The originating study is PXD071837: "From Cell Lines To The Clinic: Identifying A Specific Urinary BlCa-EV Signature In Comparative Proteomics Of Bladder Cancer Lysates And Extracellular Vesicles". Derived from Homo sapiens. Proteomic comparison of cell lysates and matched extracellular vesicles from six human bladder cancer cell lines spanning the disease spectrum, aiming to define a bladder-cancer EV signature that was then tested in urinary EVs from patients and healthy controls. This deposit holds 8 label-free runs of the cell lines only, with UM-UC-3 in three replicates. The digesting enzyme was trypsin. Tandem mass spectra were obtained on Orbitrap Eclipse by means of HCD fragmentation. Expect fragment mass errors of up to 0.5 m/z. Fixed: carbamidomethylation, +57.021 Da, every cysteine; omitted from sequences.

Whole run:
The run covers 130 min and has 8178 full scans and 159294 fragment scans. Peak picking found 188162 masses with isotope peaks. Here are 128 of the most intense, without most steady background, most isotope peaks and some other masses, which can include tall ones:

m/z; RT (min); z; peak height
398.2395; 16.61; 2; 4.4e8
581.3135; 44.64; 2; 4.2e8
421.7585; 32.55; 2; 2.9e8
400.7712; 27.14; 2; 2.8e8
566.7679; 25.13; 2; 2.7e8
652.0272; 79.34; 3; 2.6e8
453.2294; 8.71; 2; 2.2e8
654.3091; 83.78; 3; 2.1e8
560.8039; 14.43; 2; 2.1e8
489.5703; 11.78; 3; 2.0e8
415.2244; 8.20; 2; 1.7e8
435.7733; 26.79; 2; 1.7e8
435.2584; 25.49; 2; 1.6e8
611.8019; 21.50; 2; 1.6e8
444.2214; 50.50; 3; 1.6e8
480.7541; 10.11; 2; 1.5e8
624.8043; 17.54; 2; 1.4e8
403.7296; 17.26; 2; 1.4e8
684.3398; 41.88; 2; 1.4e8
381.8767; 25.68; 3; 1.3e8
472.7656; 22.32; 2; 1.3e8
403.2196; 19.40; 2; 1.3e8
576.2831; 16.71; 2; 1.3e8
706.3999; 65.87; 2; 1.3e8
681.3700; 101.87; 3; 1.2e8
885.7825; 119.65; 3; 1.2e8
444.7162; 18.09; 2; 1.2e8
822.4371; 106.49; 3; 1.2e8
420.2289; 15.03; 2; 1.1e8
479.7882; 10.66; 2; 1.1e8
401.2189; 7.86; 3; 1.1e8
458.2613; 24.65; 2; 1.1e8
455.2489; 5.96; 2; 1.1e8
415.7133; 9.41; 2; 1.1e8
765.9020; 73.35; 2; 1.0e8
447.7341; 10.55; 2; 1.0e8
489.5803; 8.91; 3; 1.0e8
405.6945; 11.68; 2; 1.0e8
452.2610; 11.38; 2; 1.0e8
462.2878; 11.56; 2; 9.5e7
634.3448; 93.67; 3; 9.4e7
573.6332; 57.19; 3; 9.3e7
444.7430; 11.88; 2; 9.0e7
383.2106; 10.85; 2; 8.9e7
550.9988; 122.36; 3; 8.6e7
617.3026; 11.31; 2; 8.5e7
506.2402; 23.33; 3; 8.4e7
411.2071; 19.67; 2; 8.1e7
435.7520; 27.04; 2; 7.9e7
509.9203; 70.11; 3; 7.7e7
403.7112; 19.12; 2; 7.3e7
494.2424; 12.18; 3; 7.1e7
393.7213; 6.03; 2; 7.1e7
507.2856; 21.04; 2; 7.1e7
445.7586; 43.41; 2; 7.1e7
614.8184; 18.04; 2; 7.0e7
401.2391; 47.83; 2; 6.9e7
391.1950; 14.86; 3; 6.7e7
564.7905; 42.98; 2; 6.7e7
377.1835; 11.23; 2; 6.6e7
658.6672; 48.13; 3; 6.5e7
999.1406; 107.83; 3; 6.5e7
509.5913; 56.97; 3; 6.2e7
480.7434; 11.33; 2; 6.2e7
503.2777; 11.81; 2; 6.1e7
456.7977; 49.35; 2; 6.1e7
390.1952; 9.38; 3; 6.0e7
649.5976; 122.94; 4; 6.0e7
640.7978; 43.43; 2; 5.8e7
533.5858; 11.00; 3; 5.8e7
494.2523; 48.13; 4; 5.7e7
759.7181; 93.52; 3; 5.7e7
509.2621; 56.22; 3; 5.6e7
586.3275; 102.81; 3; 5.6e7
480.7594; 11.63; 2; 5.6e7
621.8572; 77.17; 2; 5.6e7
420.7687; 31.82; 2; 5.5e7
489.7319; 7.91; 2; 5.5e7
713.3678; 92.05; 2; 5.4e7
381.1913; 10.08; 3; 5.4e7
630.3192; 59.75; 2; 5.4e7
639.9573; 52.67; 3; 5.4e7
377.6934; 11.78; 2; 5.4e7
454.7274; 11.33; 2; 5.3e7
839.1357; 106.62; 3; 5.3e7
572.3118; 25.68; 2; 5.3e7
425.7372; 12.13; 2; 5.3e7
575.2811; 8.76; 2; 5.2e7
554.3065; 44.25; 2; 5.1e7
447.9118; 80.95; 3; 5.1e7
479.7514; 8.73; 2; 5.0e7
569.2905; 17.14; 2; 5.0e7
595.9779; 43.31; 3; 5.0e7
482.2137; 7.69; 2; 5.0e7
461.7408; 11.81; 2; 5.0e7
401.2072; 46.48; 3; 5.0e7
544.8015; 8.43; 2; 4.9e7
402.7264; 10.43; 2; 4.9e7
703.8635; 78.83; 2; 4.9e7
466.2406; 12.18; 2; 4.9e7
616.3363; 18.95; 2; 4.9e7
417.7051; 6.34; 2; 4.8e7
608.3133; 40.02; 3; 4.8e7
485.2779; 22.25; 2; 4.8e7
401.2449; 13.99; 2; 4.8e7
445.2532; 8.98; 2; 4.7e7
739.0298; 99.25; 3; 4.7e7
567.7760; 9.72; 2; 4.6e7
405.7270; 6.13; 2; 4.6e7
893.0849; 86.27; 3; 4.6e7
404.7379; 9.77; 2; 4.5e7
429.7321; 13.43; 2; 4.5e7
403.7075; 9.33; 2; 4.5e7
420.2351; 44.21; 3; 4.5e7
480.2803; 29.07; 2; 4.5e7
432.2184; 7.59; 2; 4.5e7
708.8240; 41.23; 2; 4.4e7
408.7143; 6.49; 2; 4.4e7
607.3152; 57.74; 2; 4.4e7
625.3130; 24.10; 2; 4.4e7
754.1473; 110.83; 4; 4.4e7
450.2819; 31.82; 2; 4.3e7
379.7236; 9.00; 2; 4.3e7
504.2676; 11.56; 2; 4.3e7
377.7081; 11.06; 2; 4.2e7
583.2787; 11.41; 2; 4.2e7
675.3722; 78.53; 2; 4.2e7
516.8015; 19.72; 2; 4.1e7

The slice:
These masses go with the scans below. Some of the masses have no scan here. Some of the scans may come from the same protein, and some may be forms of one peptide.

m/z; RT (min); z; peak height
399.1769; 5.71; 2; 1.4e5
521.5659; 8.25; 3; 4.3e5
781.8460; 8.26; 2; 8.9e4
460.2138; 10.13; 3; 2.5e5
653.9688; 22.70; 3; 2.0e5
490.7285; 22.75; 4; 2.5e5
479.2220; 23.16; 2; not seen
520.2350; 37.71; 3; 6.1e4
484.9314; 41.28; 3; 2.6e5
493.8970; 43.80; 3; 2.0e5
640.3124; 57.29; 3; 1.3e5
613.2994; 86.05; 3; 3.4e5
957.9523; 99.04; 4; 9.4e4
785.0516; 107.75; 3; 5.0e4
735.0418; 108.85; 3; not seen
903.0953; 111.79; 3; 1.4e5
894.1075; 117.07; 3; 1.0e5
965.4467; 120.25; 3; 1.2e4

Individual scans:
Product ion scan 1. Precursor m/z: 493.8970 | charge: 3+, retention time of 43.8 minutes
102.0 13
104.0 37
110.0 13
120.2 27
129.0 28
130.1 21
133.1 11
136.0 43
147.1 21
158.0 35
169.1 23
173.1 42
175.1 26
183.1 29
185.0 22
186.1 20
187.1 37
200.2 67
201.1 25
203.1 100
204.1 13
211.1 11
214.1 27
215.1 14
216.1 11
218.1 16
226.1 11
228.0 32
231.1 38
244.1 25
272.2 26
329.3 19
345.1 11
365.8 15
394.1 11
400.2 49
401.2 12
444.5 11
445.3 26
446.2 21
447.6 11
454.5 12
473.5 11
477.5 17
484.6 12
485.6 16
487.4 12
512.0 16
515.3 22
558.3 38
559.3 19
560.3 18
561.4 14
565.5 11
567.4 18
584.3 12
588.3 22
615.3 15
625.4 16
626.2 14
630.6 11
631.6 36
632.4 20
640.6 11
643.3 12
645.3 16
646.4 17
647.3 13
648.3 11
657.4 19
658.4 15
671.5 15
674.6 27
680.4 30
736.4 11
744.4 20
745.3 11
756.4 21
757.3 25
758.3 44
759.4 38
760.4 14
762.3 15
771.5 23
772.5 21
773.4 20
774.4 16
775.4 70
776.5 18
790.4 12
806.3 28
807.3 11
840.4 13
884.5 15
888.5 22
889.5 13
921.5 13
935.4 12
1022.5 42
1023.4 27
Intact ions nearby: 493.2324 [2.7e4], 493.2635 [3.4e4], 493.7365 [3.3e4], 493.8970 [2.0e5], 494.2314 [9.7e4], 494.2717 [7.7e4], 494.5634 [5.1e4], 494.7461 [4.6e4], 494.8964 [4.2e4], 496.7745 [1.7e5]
Ranked matches:
1. MVNLSECMDPKR 99%
Protein: Ubiquitin-like modifier-activating enzyme ATG7 (ATG7, O95352)
Identified fragments:
m/z 104.0: imm(M)
m/z 158.0: y1-NH3
m/z 175.1: y1
m/z 203.1: a2
m/z 231.1: b2
m/z 345.1: b3
m/z 400.2: y3
m/z 401.2: y3 M+1
m/z 512.0: y8²⁺
m/z 515.3: y4
m/z 625.4: y10²⁺
m/z 646.4: y5
m/z 806.3: y6
m/z 807.3: y6 M+1
m/z 935.4: y7
m/z 1022.5: y8
m/z 1023.4: y8 M+1

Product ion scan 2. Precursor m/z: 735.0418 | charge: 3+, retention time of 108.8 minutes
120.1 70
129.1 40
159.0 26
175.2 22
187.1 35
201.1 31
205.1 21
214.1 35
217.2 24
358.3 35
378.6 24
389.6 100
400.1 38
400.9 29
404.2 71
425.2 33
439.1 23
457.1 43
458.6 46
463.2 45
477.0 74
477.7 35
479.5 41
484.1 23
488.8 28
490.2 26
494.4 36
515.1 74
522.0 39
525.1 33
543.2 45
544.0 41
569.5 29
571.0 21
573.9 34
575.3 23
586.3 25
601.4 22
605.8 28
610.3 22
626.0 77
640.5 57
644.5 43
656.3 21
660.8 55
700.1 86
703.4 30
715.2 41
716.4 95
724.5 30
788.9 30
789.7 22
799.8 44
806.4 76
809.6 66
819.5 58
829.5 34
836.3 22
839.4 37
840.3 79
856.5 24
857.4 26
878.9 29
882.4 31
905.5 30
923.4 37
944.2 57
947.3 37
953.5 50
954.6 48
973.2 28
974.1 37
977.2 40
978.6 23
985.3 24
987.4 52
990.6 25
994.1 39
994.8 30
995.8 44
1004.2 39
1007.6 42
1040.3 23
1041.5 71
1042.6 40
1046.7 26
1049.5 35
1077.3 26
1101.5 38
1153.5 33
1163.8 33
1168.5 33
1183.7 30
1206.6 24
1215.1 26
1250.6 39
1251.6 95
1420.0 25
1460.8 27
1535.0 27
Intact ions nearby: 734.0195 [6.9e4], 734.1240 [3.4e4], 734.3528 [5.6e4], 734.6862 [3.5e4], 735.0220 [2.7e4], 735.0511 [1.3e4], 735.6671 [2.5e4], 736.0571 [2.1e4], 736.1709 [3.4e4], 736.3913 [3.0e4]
Ranked matches:
1. RSGVDGPHFPLSLSTCLFGR 99%
Protein: Proliferation marker protein Ki-67 (MKI67, P46013)
Identified fragments:
m/z 120.1: imm(F)
m/z 129.1: a1
m/z 175.2: y1
m/z 214.1: y2-H2O
m/z 400.1: b4
m/z 626.0: y11²⁺ or b12²⁺
m/z 806.4: b8
m/z 840.3: y7
m/z 856.5: b16²⁺
m/z 953.5: y8 or b9
m/z 1153.5: y10
m/z 1250.6: y11 or b12

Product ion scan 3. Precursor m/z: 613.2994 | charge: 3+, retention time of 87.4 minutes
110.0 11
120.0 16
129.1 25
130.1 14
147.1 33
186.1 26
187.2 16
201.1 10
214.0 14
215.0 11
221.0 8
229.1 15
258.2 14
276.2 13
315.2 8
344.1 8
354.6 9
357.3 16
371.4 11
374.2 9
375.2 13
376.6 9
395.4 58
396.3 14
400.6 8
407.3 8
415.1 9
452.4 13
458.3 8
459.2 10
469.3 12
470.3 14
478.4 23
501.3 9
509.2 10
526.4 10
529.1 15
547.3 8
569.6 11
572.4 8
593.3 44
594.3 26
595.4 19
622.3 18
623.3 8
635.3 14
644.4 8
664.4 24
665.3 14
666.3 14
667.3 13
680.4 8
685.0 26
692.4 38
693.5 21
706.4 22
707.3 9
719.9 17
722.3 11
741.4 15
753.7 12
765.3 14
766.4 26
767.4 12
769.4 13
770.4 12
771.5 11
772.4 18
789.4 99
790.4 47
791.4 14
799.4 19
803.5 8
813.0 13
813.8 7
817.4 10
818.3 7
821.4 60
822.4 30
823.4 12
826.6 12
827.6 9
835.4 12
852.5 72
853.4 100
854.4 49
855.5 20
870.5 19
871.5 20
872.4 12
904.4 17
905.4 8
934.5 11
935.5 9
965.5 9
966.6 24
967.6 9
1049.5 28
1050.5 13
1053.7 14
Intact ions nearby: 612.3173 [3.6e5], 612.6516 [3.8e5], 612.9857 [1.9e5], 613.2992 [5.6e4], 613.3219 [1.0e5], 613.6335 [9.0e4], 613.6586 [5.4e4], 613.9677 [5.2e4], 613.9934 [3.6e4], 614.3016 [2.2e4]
Ranked matches:
1. KFMADIDLDPGCTLNK 99%
Protein: Threonine--tRNA ligase 1, cytoplasmic (TARS1, P26639)
Identified fragments:
m/z 120.0: imm(F)
m/z 147.1: y1
m/z 258.2: b2-H2O
m/z 276.2: b2
m/z 357.3: y3-NH3
m/z 395.4: y7²⁺
m/z 407.3: b3
m/z 458.3: y4-NH3
m/z 509.2: y9²⁺
m/z 593.3: b5
m/z 635.3: y5
m/z 692.4: y6
m/z 693.5: y6 M+1
m/z 706.4: b6
m/z 707.3: b6 M+1
m/z 772.4: y7-NH3
m/z 789.4: y7
m/z 790.4: y7 M+1
m/z 803.5: b7-H2O
m/z 821.4: b7
m/z 822.4: b7 M+1
m/z 904.4: y8
m/z 905.4: y8 M+1
m/z 934.5: b8
m/z 1049.5: b9
m/z 1050.5: b9 M+1

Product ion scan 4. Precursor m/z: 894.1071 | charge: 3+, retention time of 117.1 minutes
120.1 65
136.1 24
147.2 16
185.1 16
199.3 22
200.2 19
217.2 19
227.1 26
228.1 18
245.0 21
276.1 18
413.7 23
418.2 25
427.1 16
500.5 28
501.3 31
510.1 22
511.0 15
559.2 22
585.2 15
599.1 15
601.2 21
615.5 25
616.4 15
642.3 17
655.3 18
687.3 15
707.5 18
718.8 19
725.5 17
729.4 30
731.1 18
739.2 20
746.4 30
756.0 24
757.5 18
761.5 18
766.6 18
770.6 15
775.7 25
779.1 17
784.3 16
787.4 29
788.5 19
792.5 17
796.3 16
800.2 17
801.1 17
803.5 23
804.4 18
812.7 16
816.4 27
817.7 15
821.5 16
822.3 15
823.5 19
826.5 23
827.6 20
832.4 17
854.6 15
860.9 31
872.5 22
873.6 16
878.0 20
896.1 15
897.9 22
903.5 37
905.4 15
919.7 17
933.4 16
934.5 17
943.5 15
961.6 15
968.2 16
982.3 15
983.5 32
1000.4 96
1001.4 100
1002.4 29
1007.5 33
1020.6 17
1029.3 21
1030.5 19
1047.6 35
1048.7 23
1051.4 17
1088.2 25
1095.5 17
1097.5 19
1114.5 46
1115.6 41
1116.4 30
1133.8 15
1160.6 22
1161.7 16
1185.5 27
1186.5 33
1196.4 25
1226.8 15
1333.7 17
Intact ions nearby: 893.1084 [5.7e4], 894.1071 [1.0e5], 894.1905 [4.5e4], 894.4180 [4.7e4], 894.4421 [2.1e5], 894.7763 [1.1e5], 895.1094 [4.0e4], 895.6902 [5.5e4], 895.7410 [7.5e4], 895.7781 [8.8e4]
Ranked matches:
1. QAAFQSLGPFISTFANPSSSGQYFK 98%
Protein: Serine/threonine-protein phosphatase 4 regulatory subunit 1 (PPP4R1, Q8TF05)
Identified fragments:
m/z 120.1: imm(F)
m/z 136.1: imm(Y)
m/z 147.2: y1
m/z 418.2: b4
m/z 585.2: y4
m/z 615.5: b12-H2O²⁺
m/z 642.3: y5
m/z 729.4: y6
m/z 746.4: b7
m/z 803.5: b8
m/z 816.4: y7
m/z 817.7: y15²⁺
m/z 903.5: y8
m/z 968.2: y18²⁺
m/z 983.5: y9-NH3
m/z 1000.4: y9
m/z 1047.6: b10
m/z 1097.5: y10-NH3
m/z 1114.5: y10
m/z 1115.6: y10 M+1
m/z 1160.6: b11
m/z 1161.7: b11 M+1
m/z 1185.5: y11

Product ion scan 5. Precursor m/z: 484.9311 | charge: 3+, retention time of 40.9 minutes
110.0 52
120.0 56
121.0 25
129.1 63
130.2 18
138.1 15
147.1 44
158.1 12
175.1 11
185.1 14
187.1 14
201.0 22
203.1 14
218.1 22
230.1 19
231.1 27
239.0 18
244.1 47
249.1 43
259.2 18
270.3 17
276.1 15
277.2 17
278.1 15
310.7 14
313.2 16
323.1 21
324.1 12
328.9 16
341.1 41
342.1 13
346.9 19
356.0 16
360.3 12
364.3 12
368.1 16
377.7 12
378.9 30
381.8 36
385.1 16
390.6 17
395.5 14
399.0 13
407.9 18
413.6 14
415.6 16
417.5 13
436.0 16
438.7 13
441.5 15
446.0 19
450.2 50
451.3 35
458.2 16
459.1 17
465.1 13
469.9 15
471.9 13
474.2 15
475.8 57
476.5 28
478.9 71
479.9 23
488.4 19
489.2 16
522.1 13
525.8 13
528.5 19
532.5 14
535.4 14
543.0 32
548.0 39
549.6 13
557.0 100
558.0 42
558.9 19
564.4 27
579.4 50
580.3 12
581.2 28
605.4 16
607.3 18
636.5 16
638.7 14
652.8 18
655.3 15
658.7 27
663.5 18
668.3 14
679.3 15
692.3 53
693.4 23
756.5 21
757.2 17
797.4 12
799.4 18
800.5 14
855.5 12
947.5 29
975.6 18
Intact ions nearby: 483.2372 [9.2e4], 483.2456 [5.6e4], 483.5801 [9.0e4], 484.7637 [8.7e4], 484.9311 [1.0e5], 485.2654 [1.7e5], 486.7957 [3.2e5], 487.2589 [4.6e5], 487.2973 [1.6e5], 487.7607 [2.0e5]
Ranked matches:
1. HTQIRPTMFPPK 99%
Protein: RNA cytosine C(5)-methyltransferase NSUN2 (NSUN2, Q08J23)
Identified fragments:
m/z 110.0: imm(H)
m/z 120.0: imm(F)
m/z 129.1: y1-H2O
m/z 147.1: y1
m/z 239.0: b2
m/z 244.1: y2
m/z 341.1: y3
m/z 478.9: precursor-H2O³⁺
m/z 557.0: b9²⁺
m/z 605.4: b10²⁺

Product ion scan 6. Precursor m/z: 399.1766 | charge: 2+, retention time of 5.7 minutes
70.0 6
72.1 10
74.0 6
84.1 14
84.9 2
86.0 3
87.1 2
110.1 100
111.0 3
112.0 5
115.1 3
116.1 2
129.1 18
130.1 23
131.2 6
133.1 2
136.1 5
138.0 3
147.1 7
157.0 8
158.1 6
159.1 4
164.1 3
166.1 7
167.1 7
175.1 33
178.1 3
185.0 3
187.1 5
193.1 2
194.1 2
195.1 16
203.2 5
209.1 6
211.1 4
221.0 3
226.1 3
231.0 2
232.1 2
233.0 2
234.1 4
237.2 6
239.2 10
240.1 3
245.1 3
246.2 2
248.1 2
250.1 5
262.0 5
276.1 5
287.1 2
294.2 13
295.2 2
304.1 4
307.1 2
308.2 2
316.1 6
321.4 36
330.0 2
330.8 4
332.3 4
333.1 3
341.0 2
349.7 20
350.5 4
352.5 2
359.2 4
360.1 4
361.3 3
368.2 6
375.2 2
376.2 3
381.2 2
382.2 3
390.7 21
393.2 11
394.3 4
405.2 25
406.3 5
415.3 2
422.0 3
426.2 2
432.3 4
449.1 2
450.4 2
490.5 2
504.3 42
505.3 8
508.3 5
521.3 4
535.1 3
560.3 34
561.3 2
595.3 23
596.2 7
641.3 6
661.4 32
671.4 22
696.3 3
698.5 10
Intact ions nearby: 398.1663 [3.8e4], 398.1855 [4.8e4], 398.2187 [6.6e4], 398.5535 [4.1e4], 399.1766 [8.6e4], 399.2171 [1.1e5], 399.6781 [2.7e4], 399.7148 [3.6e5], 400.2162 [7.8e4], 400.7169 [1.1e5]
Ranked matches:
1. TTSDMSR 90%
Protein: RNA-binding protein NOB1 (NOB1, Q9ULX3)
Identified fragments:
m/z 175.1: y1 or a2
m/z 203.2: b2
m/z 393.2: y3
m/z 394.3: y3 M+1
m/z 405.2: b4
m/z 406.3: b4 M+1
m/z 595.3: y5
m/z 596.2: y5 M+1
m/z 696.3: y6

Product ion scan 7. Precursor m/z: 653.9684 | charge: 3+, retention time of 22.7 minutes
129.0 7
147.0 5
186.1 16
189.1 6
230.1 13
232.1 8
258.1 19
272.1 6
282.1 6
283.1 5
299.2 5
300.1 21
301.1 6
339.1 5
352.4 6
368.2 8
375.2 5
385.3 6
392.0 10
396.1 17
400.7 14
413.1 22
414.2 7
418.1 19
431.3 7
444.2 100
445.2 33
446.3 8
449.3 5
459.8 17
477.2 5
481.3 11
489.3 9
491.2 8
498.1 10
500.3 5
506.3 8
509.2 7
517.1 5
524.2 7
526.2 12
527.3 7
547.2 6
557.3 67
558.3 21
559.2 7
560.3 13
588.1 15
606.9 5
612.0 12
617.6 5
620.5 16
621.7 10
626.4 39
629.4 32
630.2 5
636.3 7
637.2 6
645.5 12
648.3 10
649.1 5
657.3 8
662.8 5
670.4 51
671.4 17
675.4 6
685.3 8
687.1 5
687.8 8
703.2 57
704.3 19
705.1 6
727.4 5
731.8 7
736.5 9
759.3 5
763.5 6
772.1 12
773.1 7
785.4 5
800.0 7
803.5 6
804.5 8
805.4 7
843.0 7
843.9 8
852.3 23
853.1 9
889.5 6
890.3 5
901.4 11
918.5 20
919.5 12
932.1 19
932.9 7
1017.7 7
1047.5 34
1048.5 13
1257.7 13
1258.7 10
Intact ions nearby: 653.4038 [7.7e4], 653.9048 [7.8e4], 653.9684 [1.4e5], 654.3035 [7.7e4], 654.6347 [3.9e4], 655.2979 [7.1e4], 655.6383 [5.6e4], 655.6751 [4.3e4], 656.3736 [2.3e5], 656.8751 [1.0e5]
Ranked matches:
1. PCCAVDPIENEEDRKK 90%
Identified fragments:
m/z 147.0: y1
m/z 230.1: a2
m/z 258.1: b2
m/z 400.7: b7²⁺
m/z 418.1: b3
m/z 431.3: y3
m/z 459.8: y7²⁺
m/z 489.3: b4
m/z 524.2: y8²⁺
m/z 560.3: a5
m/z 588.1: b5
m/z 620.5: y10-H2O²⁺
m/z 629.4: y10²⁺
m/z 648.3: precursor-H2O³⁺
m/z 657.3: y5-H2O
m/z 675.4: y5
m/z 685.3: b6-H2O
m/z 703.2: b6
m/z 704.3: b6 M+1
m/z 736.5: y12²⁺
m/z 772.1: y13²⁺
m/z 804.5: y6
m/z 852.3: y14²⁺
m/z 901.4: y7-NH3
m/z 918.5: y7
m/z 919.5: y7 M+1
m/z 932.1: y15²⁺
m/z 1047.5: y8
m/z 1048.5: y8 M+1
m/z 1257.7: y10
m/z 1258.7: y10 M+1

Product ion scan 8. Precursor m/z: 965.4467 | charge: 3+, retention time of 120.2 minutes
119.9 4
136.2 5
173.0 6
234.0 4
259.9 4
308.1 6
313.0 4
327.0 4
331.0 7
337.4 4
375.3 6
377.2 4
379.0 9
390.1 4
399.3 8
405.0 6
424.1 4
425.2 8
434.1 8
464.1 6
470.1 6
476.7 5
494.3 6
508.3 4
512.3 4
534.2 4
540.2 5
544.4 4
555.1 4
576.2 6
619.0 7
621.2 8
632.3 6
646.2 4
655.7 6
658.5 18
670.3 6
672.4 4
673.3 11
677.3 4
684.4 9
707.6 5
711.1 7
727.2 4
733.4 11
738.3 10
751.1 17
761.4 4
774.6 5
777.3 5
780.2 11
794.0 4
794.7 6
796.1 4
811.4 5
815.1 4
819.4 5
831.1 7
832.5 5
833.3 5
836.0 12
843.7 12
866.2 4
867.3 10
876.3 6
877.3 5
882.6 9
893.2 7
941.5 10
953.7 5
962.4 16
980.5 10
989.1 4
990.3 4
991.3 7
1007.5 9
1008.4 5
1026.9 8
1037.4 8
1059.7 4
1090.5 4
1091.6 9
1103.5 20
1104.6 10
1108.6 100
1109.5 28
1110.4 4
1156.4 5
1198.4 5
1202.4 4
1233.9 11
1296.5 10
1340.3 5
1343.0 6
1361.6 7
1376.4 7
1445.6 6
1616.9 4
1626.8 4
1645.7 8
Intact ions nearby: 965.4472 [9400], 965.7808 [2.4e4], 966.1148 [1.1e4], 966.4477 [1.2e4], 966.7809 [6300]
Ranked matches:
1. DGSFCPIVMCGDFNSVPGSPLYSFIK 90%
Protein: Protein angel homolog 2 (ANGEL2, Q5VTE6)
Identified fragments:
m/z 136.2: imm(Y)
m/z 173.0: b2
m/z 379.0: a4
m/z 494.3: y4
m/z 777.3: b7
m/z 836.0: y15²⁺
m/z 867.3: y7
m/z 876.3: b8
m/z 1007.5: b9
m/z 1008.4: b9 M+1
m/z 1059.7: y19²⁺
m/z 1091.6: y10-NH3
m/z 1108.6: y10
m/z 1109.5: y10 M+1

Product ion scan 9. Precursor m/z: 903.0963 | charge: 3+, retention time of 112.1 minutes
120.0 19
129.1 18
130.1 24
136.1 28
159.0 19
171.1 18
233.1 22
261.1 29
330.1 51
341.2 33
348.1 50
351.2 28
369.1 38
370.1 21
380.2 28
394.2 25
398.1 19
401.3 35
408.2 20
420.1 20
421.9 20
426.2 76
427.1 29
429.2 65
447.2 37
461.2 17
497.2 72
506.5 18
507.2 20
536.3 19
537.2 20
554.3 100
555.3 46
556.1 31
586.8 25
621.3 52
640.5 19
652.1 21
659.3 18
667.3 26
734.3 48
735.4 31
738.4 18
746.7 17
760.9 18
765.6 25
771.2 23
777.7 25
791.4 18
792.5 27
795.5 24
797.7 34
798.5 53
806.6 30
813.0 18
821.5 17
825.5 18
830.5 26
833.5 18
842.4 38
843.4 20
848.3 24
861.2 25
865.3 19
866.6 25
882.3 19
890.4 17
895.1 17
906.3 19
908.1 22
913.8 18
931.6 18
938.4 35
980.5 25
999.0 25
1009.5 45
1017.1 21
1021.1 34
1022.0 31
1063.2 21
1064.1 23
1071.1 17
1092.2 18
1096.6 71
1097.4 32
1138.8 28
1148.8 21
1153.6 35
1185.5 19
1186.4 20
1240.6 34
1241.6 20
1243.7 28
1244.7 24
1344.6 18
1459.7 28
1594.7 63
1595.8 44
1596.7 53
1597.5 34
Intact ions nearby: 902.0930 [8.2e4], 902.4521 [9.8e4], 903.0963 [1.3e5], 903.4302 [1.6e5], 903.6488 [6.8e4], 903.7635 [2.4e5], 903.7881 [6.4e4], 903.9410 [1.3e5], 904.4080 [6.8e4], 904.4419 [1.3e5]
Ranked matches:
1. (pyro)-QASVGAGIPYSVPAWSCQMICGSGLK 99%
Protein: Acetyl-CoA acetyltransferase, cytosolic (ACAT2, Q9BWD1)
Identified fragments:
m/z 129.1: y1-H2O
m/z 130.1: y1-NH3
m/z 136.1: imm(Y)
m/z 159.0: imm(W)
m/z 351.2: b4-H2O
m/z 369.1: b4
m/z 408.2: b5-H2O
m/z 426.2: b5
m/z 427.1: b5 M+1
m/z 461.2: y5
m/z 497.2: b6
m/z 536.3: b7-H2O
m/z 537.2: b7-NH3
m/z 554.3: b7
m/z 555.3: b7 M+1
m/z 621.3: y6
m/z 667.3: b8
m/z 734.3: y7 or b15²⁺
m/z 797.7: y14²⁺
m/z 865.3: y8
m/z 1021.1: y18²⁺
m/z 1096.6: b12-NH3
m/z 1097.4: b12-NH3 M+1
m/z 1153.6: y10
m/z 1240.6: y11
m/z 1241.6: y11 M+1
m/z 1594.7: y14
m/z 1595.8: y14 M+1

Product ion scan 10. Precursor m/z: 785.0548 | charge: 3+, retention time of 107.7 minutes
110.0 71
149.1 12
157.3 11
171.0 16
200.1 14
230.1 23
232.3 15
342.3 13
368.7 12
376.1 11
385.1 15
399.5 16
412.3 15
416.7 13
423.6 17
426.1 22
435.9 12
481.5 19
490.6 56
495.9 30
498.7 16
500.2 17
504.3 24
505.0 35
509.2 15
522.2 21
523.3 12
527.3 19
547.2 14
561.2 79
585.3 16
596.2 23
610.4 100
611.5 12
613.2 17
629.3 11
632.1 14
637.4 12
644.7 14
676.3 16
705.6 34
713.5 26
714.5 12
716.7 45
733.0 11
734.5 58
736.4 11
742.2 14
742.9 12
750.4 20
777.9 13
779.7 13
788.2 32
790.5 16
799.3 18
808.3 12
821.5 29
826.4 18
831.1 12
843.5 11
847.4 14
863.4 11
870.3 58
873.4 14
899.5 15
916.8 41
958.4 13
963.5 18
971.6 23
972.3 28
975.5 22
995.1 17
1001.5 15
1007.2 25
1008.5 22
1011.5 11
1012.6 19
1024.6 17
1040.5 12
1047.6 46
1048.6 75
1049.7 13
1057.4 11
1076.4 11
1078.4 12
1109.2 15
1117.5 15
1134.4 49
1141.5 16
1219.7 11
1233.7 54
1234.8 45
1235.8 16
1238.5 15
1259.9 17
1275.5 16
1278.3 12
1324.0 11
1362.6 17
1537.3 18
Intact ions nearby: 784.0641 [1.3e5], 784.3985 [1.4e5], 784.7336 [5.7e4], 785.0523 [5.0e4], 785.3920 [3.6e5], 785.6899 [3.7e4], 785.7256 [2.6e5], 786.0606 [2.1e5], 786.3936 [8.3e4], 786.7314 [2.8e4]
Ranked matches:
1. (fo)-FVHSENQHLVSPEALDFLDK 75%
Protein: Casein kinase II subunit alpha (CSNK2A1, P68400) (or a close relative), if the peptide is right
Identified fragments:
m/z 110.0: imm(H)
m/z 412.3: b3
m/z 435.9: b7²⁺
m/z 504.3: b8²⁺ or y4-H2O
m/z 522.2: y4
m/z 561.2: b9²⁺
m/z 610.4: b10²⁺
m/z 637.4: y5
m/z 742.2: b6
m/z 750.4: y6
m/z 821.5: y7
m/z 863.4: y15²⁺
m/z 870.3: b7
m/z 916.8: b16²⁺
m/z 971.6: y17²⁺
m/z 1047.6: y9
m/z 1134.4: y10
m/z 1219.7: b10
m/z 1233.7: y11
m/z 1234.8: y11 M+1

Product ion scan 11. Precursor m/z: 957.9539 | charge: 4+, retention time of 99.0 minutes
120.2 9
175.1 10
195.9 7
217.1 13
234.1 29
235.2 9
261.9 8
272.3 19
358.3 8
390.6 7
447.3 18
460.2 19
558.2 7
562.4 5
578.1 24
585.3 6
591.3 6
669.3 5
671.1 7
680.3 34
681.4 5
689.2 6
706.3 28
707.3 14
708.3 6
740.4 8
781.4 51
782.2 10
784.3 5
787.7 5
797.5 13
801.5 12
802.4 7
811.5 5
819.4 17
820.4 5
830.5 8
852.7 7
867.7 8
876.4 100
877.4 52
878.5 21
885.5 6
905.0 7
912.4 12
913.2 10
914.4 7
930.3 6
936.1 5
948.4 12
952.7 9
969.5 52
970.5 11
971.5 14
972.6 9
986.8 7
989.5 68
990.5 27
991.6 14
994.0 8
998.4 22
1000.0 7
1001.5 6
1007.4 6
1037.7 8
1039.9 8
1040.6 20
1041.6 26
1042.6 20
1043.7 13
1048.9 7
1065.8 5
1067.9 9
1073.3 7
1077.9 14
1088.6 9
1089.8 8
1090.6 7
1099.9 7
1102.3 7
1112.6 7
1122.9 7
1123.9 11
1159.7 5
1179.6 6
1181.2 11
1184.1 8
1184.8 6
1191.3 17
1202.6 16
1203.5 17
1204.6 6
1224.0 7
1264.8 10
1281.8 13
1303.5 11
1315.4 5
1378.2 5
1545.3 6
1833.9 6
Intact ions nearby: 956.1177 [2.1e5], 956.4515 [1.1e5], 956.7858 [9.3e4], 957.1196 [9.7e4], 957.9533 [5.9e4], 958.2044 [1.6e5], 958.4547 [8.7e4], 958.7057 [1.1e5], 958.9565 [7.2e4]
Ranked matches:
1. NFSDNQLQEGKNVIGLQMGTNR(cit)GASQAGMTGYGMPR 30%
2. NFSDNQLQEGKNVIGLQMGTN(deam)RGASQAGMTGYGMPR 25%
3. NFSDNQLQEGKNVIGLQMGTNRGASQ(deam)AGMTGYGMPR 15%
The site of the modification is ambiguous.
Protein: Transgelin-2 (TAGLN2, P37802), if the peptide is right
Identified fragments, assuming the first:
m/z 120.2: imm(F)
m/z 175.1: y1
m/z 234.1: a2
m/z 272.3: y2
m/z 460.2: y4
m/z 578.1: b5
m/z 680.3: y6
m/z 681.4: y6 M+1
m/z 689.2: b6-NH3
m/z 706.3: b6
m/z 707.3: b6 M+1
m/z 781.4: y7
m/z 782.2: y7 M+1
m/z 819.4: b7
m/z 820.4: b7 M+1
m/z 912.4: y8
m/z 969.5: y9
m/z 970.5: y9 M+1
m/z 1037.7: b19²⁺
m/z 1040.6: y10
m/z 1112.6: y22-H2O²⁺
m/z 1123.9: b32³⁺

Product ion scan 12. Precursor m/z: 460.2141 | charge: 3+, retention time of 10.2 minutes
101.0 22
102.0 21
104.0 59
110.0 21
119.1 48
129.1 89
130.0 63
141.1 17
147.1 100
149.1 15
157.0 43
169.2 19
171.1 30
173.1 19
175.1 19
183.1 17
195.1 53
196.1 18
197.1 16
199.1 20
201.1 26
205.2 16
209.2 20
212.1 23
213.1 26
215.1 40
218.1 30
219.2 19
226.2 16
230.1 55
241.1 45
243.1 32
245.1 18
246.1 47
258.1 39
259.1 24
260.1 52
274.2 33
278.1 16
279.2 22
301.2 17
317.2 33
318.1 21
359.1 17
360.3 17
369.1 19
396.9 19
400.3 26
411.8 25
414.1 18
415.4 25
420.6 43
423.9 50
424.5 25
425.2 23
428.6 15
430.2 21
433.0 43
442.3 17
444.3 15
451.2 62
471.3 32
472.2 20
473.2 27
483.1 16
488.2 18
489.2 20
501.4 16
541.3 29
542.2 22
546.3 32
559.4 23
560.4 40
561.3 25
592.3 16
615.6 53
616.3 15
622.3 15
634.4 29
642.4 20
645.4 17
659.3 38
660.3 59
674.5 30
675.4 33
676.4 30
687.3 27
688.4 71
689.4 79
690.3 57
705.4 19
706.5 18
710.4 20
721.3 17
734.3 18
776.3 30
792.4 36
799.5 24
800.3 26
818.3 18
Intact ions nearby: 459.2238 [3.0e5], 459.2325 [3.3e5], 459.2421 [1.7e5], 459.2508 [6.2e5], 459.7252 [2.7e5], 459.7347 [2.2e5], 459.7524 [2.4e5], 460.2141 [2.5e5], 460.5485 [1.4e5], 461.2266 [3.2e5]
Ranked matches:
1. MQVDEAASREDK 99%
Protein: HIRA-interacting protein 3 (HIRIP3, Q9BW71)
Identified fragments:
m/z 104.0: imm(M)
m/z 129.1: y1-H2O
m/z 147.1: y1
m/z 260.1: b2
m/z 359.1: b3
m/z 559.4: b10²⁺
m/z 560.4: y10²⁺
m/z 634.4: y5
m/z 705.4: y6
m/z 776.3: y7

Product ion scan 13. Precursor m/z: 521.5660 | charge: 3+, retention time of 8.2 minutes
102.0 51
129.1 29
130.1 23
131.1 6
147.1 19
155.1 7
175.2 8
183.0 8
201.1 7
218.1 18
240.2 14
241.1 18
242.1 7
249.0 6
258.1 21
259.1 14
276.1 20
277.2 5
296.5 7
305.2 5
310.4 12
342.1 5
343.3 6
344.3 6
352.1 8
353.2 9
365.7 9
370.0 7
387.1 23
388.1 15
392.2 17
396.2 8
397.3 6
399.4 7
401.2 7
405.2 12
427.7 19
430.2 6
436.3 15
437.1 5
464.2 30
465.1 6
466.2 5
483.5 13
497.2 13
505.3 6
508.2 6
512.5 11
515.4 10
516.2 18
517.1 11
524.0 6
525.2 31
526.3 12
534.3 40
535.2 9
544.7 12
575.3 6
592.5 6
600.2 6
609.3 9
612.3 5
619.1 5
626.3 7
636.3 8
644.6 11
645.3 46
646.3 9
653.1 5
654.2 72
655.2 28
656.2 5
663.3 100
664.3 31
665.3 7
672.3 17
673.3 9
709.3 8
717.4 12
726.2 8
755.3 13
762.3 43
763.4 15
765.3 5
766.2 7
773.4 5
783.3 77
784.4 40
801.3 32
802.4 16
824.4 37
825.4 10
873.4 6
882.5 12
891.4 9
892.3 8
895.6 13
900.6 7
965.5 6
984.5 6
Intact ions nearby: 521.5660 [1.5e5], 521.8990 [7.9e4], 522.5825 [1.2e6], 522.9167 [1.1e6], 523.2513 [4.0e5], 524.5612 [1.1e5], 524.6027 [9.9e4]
Ranked matches:
1. EQREEEVEEEEK 99%
Protein: HIRA-interacting protein 3 (HIRIP3, Q9BW71)
Identified fragments:
m/z 102.0: a1
m/z 129.1: y1-H2O
m/z 147.1: y1
m/z 240.2: b2-H2O
m/z 241.1: b2-NH3
m/z 258.1: b2
m/z 276.1: y2
m/z 392.2: b6-H2O²⁺
m/z 396.2: b3-H2O
m/z 401.2: b6²⁺
m/z 405.2: y3
m/z 515.4: b8²⁺
m/z 525.2: b4-H2O
m/z 534.3: y4
m/z 535.2: y4 M+1
m/z 575.3: y9²⁺
m/z 654.2: b5-H2O
m/z 663.3: y5
m/z 664.3: y5 M+1
m/z 672.3: b5
m/z 673.3: b5 M+1
m/z 717.4: y11²⁺
m/z 762.3: y6
m/z 763.4: y6 M+1
m/z 783.3: b6-H2O
m/z 784.4: b6-H2O M+1
m/z 801.3: b6
m/z 802.4: b6 M+1
m/z 873.4: y7-H2O
m/z 891.4: y7

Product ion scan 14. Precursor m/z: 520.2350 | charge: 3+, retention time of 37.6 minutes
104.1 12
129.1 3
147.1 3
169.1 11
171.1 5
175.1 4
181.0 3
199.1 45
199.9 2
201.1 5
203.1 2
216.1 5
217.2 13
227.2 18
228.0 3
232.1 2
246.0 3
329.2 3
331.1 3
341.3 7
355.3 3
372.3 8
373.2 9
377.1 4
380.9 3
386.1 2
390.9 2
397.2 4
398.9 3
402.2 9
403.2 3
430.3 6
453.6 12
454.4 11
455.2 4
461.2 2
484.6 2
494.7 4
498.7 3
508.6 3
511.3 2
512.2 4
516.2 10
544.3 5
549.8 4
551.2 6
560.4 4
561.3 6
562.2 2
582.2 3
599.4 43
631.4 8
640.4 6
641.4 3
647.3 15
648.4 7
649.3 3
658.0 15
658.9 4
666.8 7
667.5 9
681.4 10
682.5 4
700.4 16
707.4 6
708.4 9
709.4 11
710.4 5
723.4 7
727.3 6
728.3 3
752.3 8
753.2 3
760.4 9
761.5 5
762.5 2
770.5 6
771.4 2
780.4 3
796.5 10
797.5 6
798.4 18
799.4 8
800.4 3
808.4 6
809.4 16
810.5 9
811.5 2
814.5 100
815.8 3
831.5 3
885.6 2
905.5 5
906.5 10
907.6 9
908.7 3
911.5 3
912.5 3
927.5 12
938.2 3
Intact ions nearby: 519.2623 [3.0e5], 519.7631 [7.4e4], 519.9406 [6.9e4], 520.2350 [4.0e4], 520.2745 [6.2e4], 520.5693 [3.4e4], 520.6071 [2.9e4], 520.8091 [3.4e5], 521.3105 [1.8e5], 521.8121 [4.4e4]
Ranked matches:
1. LMSECWAHNPASR 90%
Protein: Bone morphogenetic protein receptor type-1A (BMPR1A, P36894)
Identified fragments:
m/z 104.1: imm(M)
m/z 175.1: y1
m/z 217.2: a2
m/z 227.2: b2-H2O
m/z 430.3: y4
m/z 461.2: b4
m/z 544.3: y5
m/z 658.0: y11²⁺
m/z 681.4: y6
m/z 682.5: y6 M+1
m/z 752.3: y7
m/z 753.2: y7 M+1

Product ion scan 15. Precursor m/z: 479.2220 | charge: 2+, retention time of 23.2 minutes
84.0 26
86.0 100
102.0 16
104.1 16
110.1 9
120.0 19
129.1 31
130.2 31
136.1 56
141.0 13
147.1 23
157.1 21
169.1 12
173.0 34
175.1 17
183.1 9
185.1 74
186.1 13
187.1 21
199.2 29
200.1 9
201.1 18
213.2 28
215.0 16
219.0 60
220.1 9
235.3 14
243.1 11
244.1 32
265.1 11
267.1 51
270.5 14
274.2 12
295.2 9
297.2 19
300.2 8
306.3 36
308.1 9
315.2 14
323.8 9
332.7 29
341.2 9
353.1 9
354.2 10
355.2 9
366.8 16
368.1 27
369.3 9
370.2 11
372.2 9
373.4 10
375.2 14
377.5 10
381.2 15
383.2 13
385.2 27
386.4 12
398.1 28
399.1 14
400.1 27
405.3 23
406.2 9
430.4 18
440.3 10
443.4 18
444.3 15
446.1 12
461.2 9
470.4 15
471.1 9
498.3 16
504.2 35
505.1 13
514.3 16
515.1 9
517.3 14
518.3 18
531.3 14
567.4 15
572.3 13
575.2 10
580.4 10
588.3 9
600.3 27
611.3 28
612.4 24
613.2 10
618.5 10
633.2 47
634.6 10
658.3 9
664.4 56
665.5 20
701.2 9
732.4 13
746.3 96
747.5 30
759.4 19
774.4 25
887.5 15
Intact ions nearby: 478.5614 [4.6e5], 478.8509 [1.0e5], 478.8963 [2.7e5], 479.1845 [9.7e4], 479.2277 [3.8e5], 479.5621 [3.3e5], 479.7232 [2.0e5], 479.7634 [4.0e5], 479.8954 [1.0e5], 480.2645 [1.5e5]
Ranked matches: no confident match

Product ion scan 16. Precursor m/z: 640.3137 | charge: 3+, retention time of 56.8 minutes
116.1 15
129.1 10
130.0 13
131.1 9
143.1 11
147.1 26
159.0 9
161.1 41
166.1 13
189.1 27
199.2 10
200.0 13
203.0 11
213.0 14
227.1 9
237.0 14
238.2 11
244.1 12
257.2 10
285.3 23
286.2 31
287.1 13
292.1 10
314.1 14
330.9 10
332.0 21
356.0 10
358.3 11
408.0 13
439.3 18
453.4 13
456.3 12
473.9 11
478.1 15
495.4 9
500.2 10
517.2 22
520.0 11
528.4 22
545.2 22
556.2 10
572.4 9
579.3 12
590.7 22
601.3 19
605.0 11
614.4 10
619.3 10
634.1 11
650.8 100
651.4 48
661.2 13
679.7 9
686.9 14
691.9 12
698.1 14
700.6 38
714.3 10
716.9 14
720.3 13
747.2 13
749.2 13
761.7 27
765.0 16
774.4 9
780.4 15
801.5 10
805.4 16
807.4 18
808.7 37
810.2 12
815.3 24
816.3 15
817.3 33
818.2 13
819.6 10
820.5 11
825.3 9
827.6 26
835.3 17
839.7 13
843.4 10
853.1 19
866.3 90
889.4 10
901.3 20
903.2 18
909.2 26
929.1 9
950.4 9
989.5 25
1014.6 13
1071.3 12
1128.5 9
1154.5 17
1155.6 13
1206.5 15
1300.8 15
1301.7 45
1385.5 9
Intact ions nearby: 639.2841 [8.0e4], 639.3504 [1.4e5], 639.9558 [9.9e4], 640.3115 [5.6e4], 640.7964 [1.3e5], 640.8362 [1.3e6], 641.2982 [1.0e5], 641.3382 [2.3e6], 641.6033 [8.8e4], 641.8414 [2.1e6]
Ranked matches:
1. TSDSEVPDVESREDLIK 99%
Protein: Protein phosphatase 1 regulatory subunit 21 (PPP1R21, Q6ZMI0)
Identified fragments:
m/z 129.1: y1-H2O
m/z 147.1: y1
m/z 161.1: a2
m/z 189.1: b2
m/z 286.2: b3-H2O
m/z 495.4: y8²⁺
m/z 619.3: b6
m/z 650.8: y11²⁺
m/z 700.6: y12²⁺
m/z 765.0: y13²⁺ or b14-H2O²⁺
m/z 808.7: y14²⁺
m/z 843.4: y7-NH3
m/z 866.3: y15²⁺
m/z 989.5: y8
m/z 1300.8: y11

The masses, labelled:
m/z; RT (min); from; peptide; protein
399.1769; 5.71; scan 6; TTSDMSR; NOB1
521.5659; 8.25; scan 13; EQREEEVEEEEK; HIRIP3
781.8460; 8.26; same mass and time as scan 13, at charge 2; EQREEEVEEEEK; HIRIP3
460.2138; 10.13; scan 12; MQVDEAASREDK; HIRIP3
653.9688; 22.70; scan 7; PCCAVDPIENEEDRKK; -
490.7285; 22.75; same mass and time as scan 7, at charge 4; PCCAVDPIENEEDRKK; -
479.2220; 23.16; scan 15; unknown; -
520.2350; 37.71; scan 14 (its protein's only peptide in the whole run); LMSECWAHNPASR; BMPR1A (rests on one peptide)
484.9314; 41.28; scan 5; HTQIRPTMFPPK; NSUN2
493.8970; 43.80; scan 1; MVNLSECMDPKR; ATG7
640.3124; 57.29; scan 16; TSDSEVPDVESREDLIK; PPP1R21
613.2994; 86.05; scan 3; KFMADIDLDPGCTLNK; TARS1
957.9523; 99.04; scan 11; NFSDNQLQEGKNVIGLQMGTNR(cit)GASQAGMTGYGMPR (only a guess); TAGLN2, if the peptide is right
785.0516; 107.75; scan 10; (fo)-FVHSENQHLVSPEALDFLDK (uncertain); CSNK2A1 (or a close relative), if the peptide is right
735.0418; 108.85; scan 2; RSGVDGPHFPLSLSTCLFGR; MKI67
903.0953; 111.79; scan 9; (pyro)-QASVGAGIPYSVPAWSCQMICGSGLK; ACAT2
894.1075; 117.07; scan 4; QAAFQSLGPFISTFANPSSSGQYFK; PPP4R1
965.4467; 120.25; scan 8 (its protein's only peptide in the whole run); DGSFCPIVMCGDFNSVPGSPLYSFIK; ANGEL2 (rests on one peptide)

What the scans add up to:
- Scans 12 and 13: 2 peptides of HIRA-interacting protein 3 (HIRIP3, Q9BW71). These scans cover residues 61-72 and 237-248 of its 556 residues.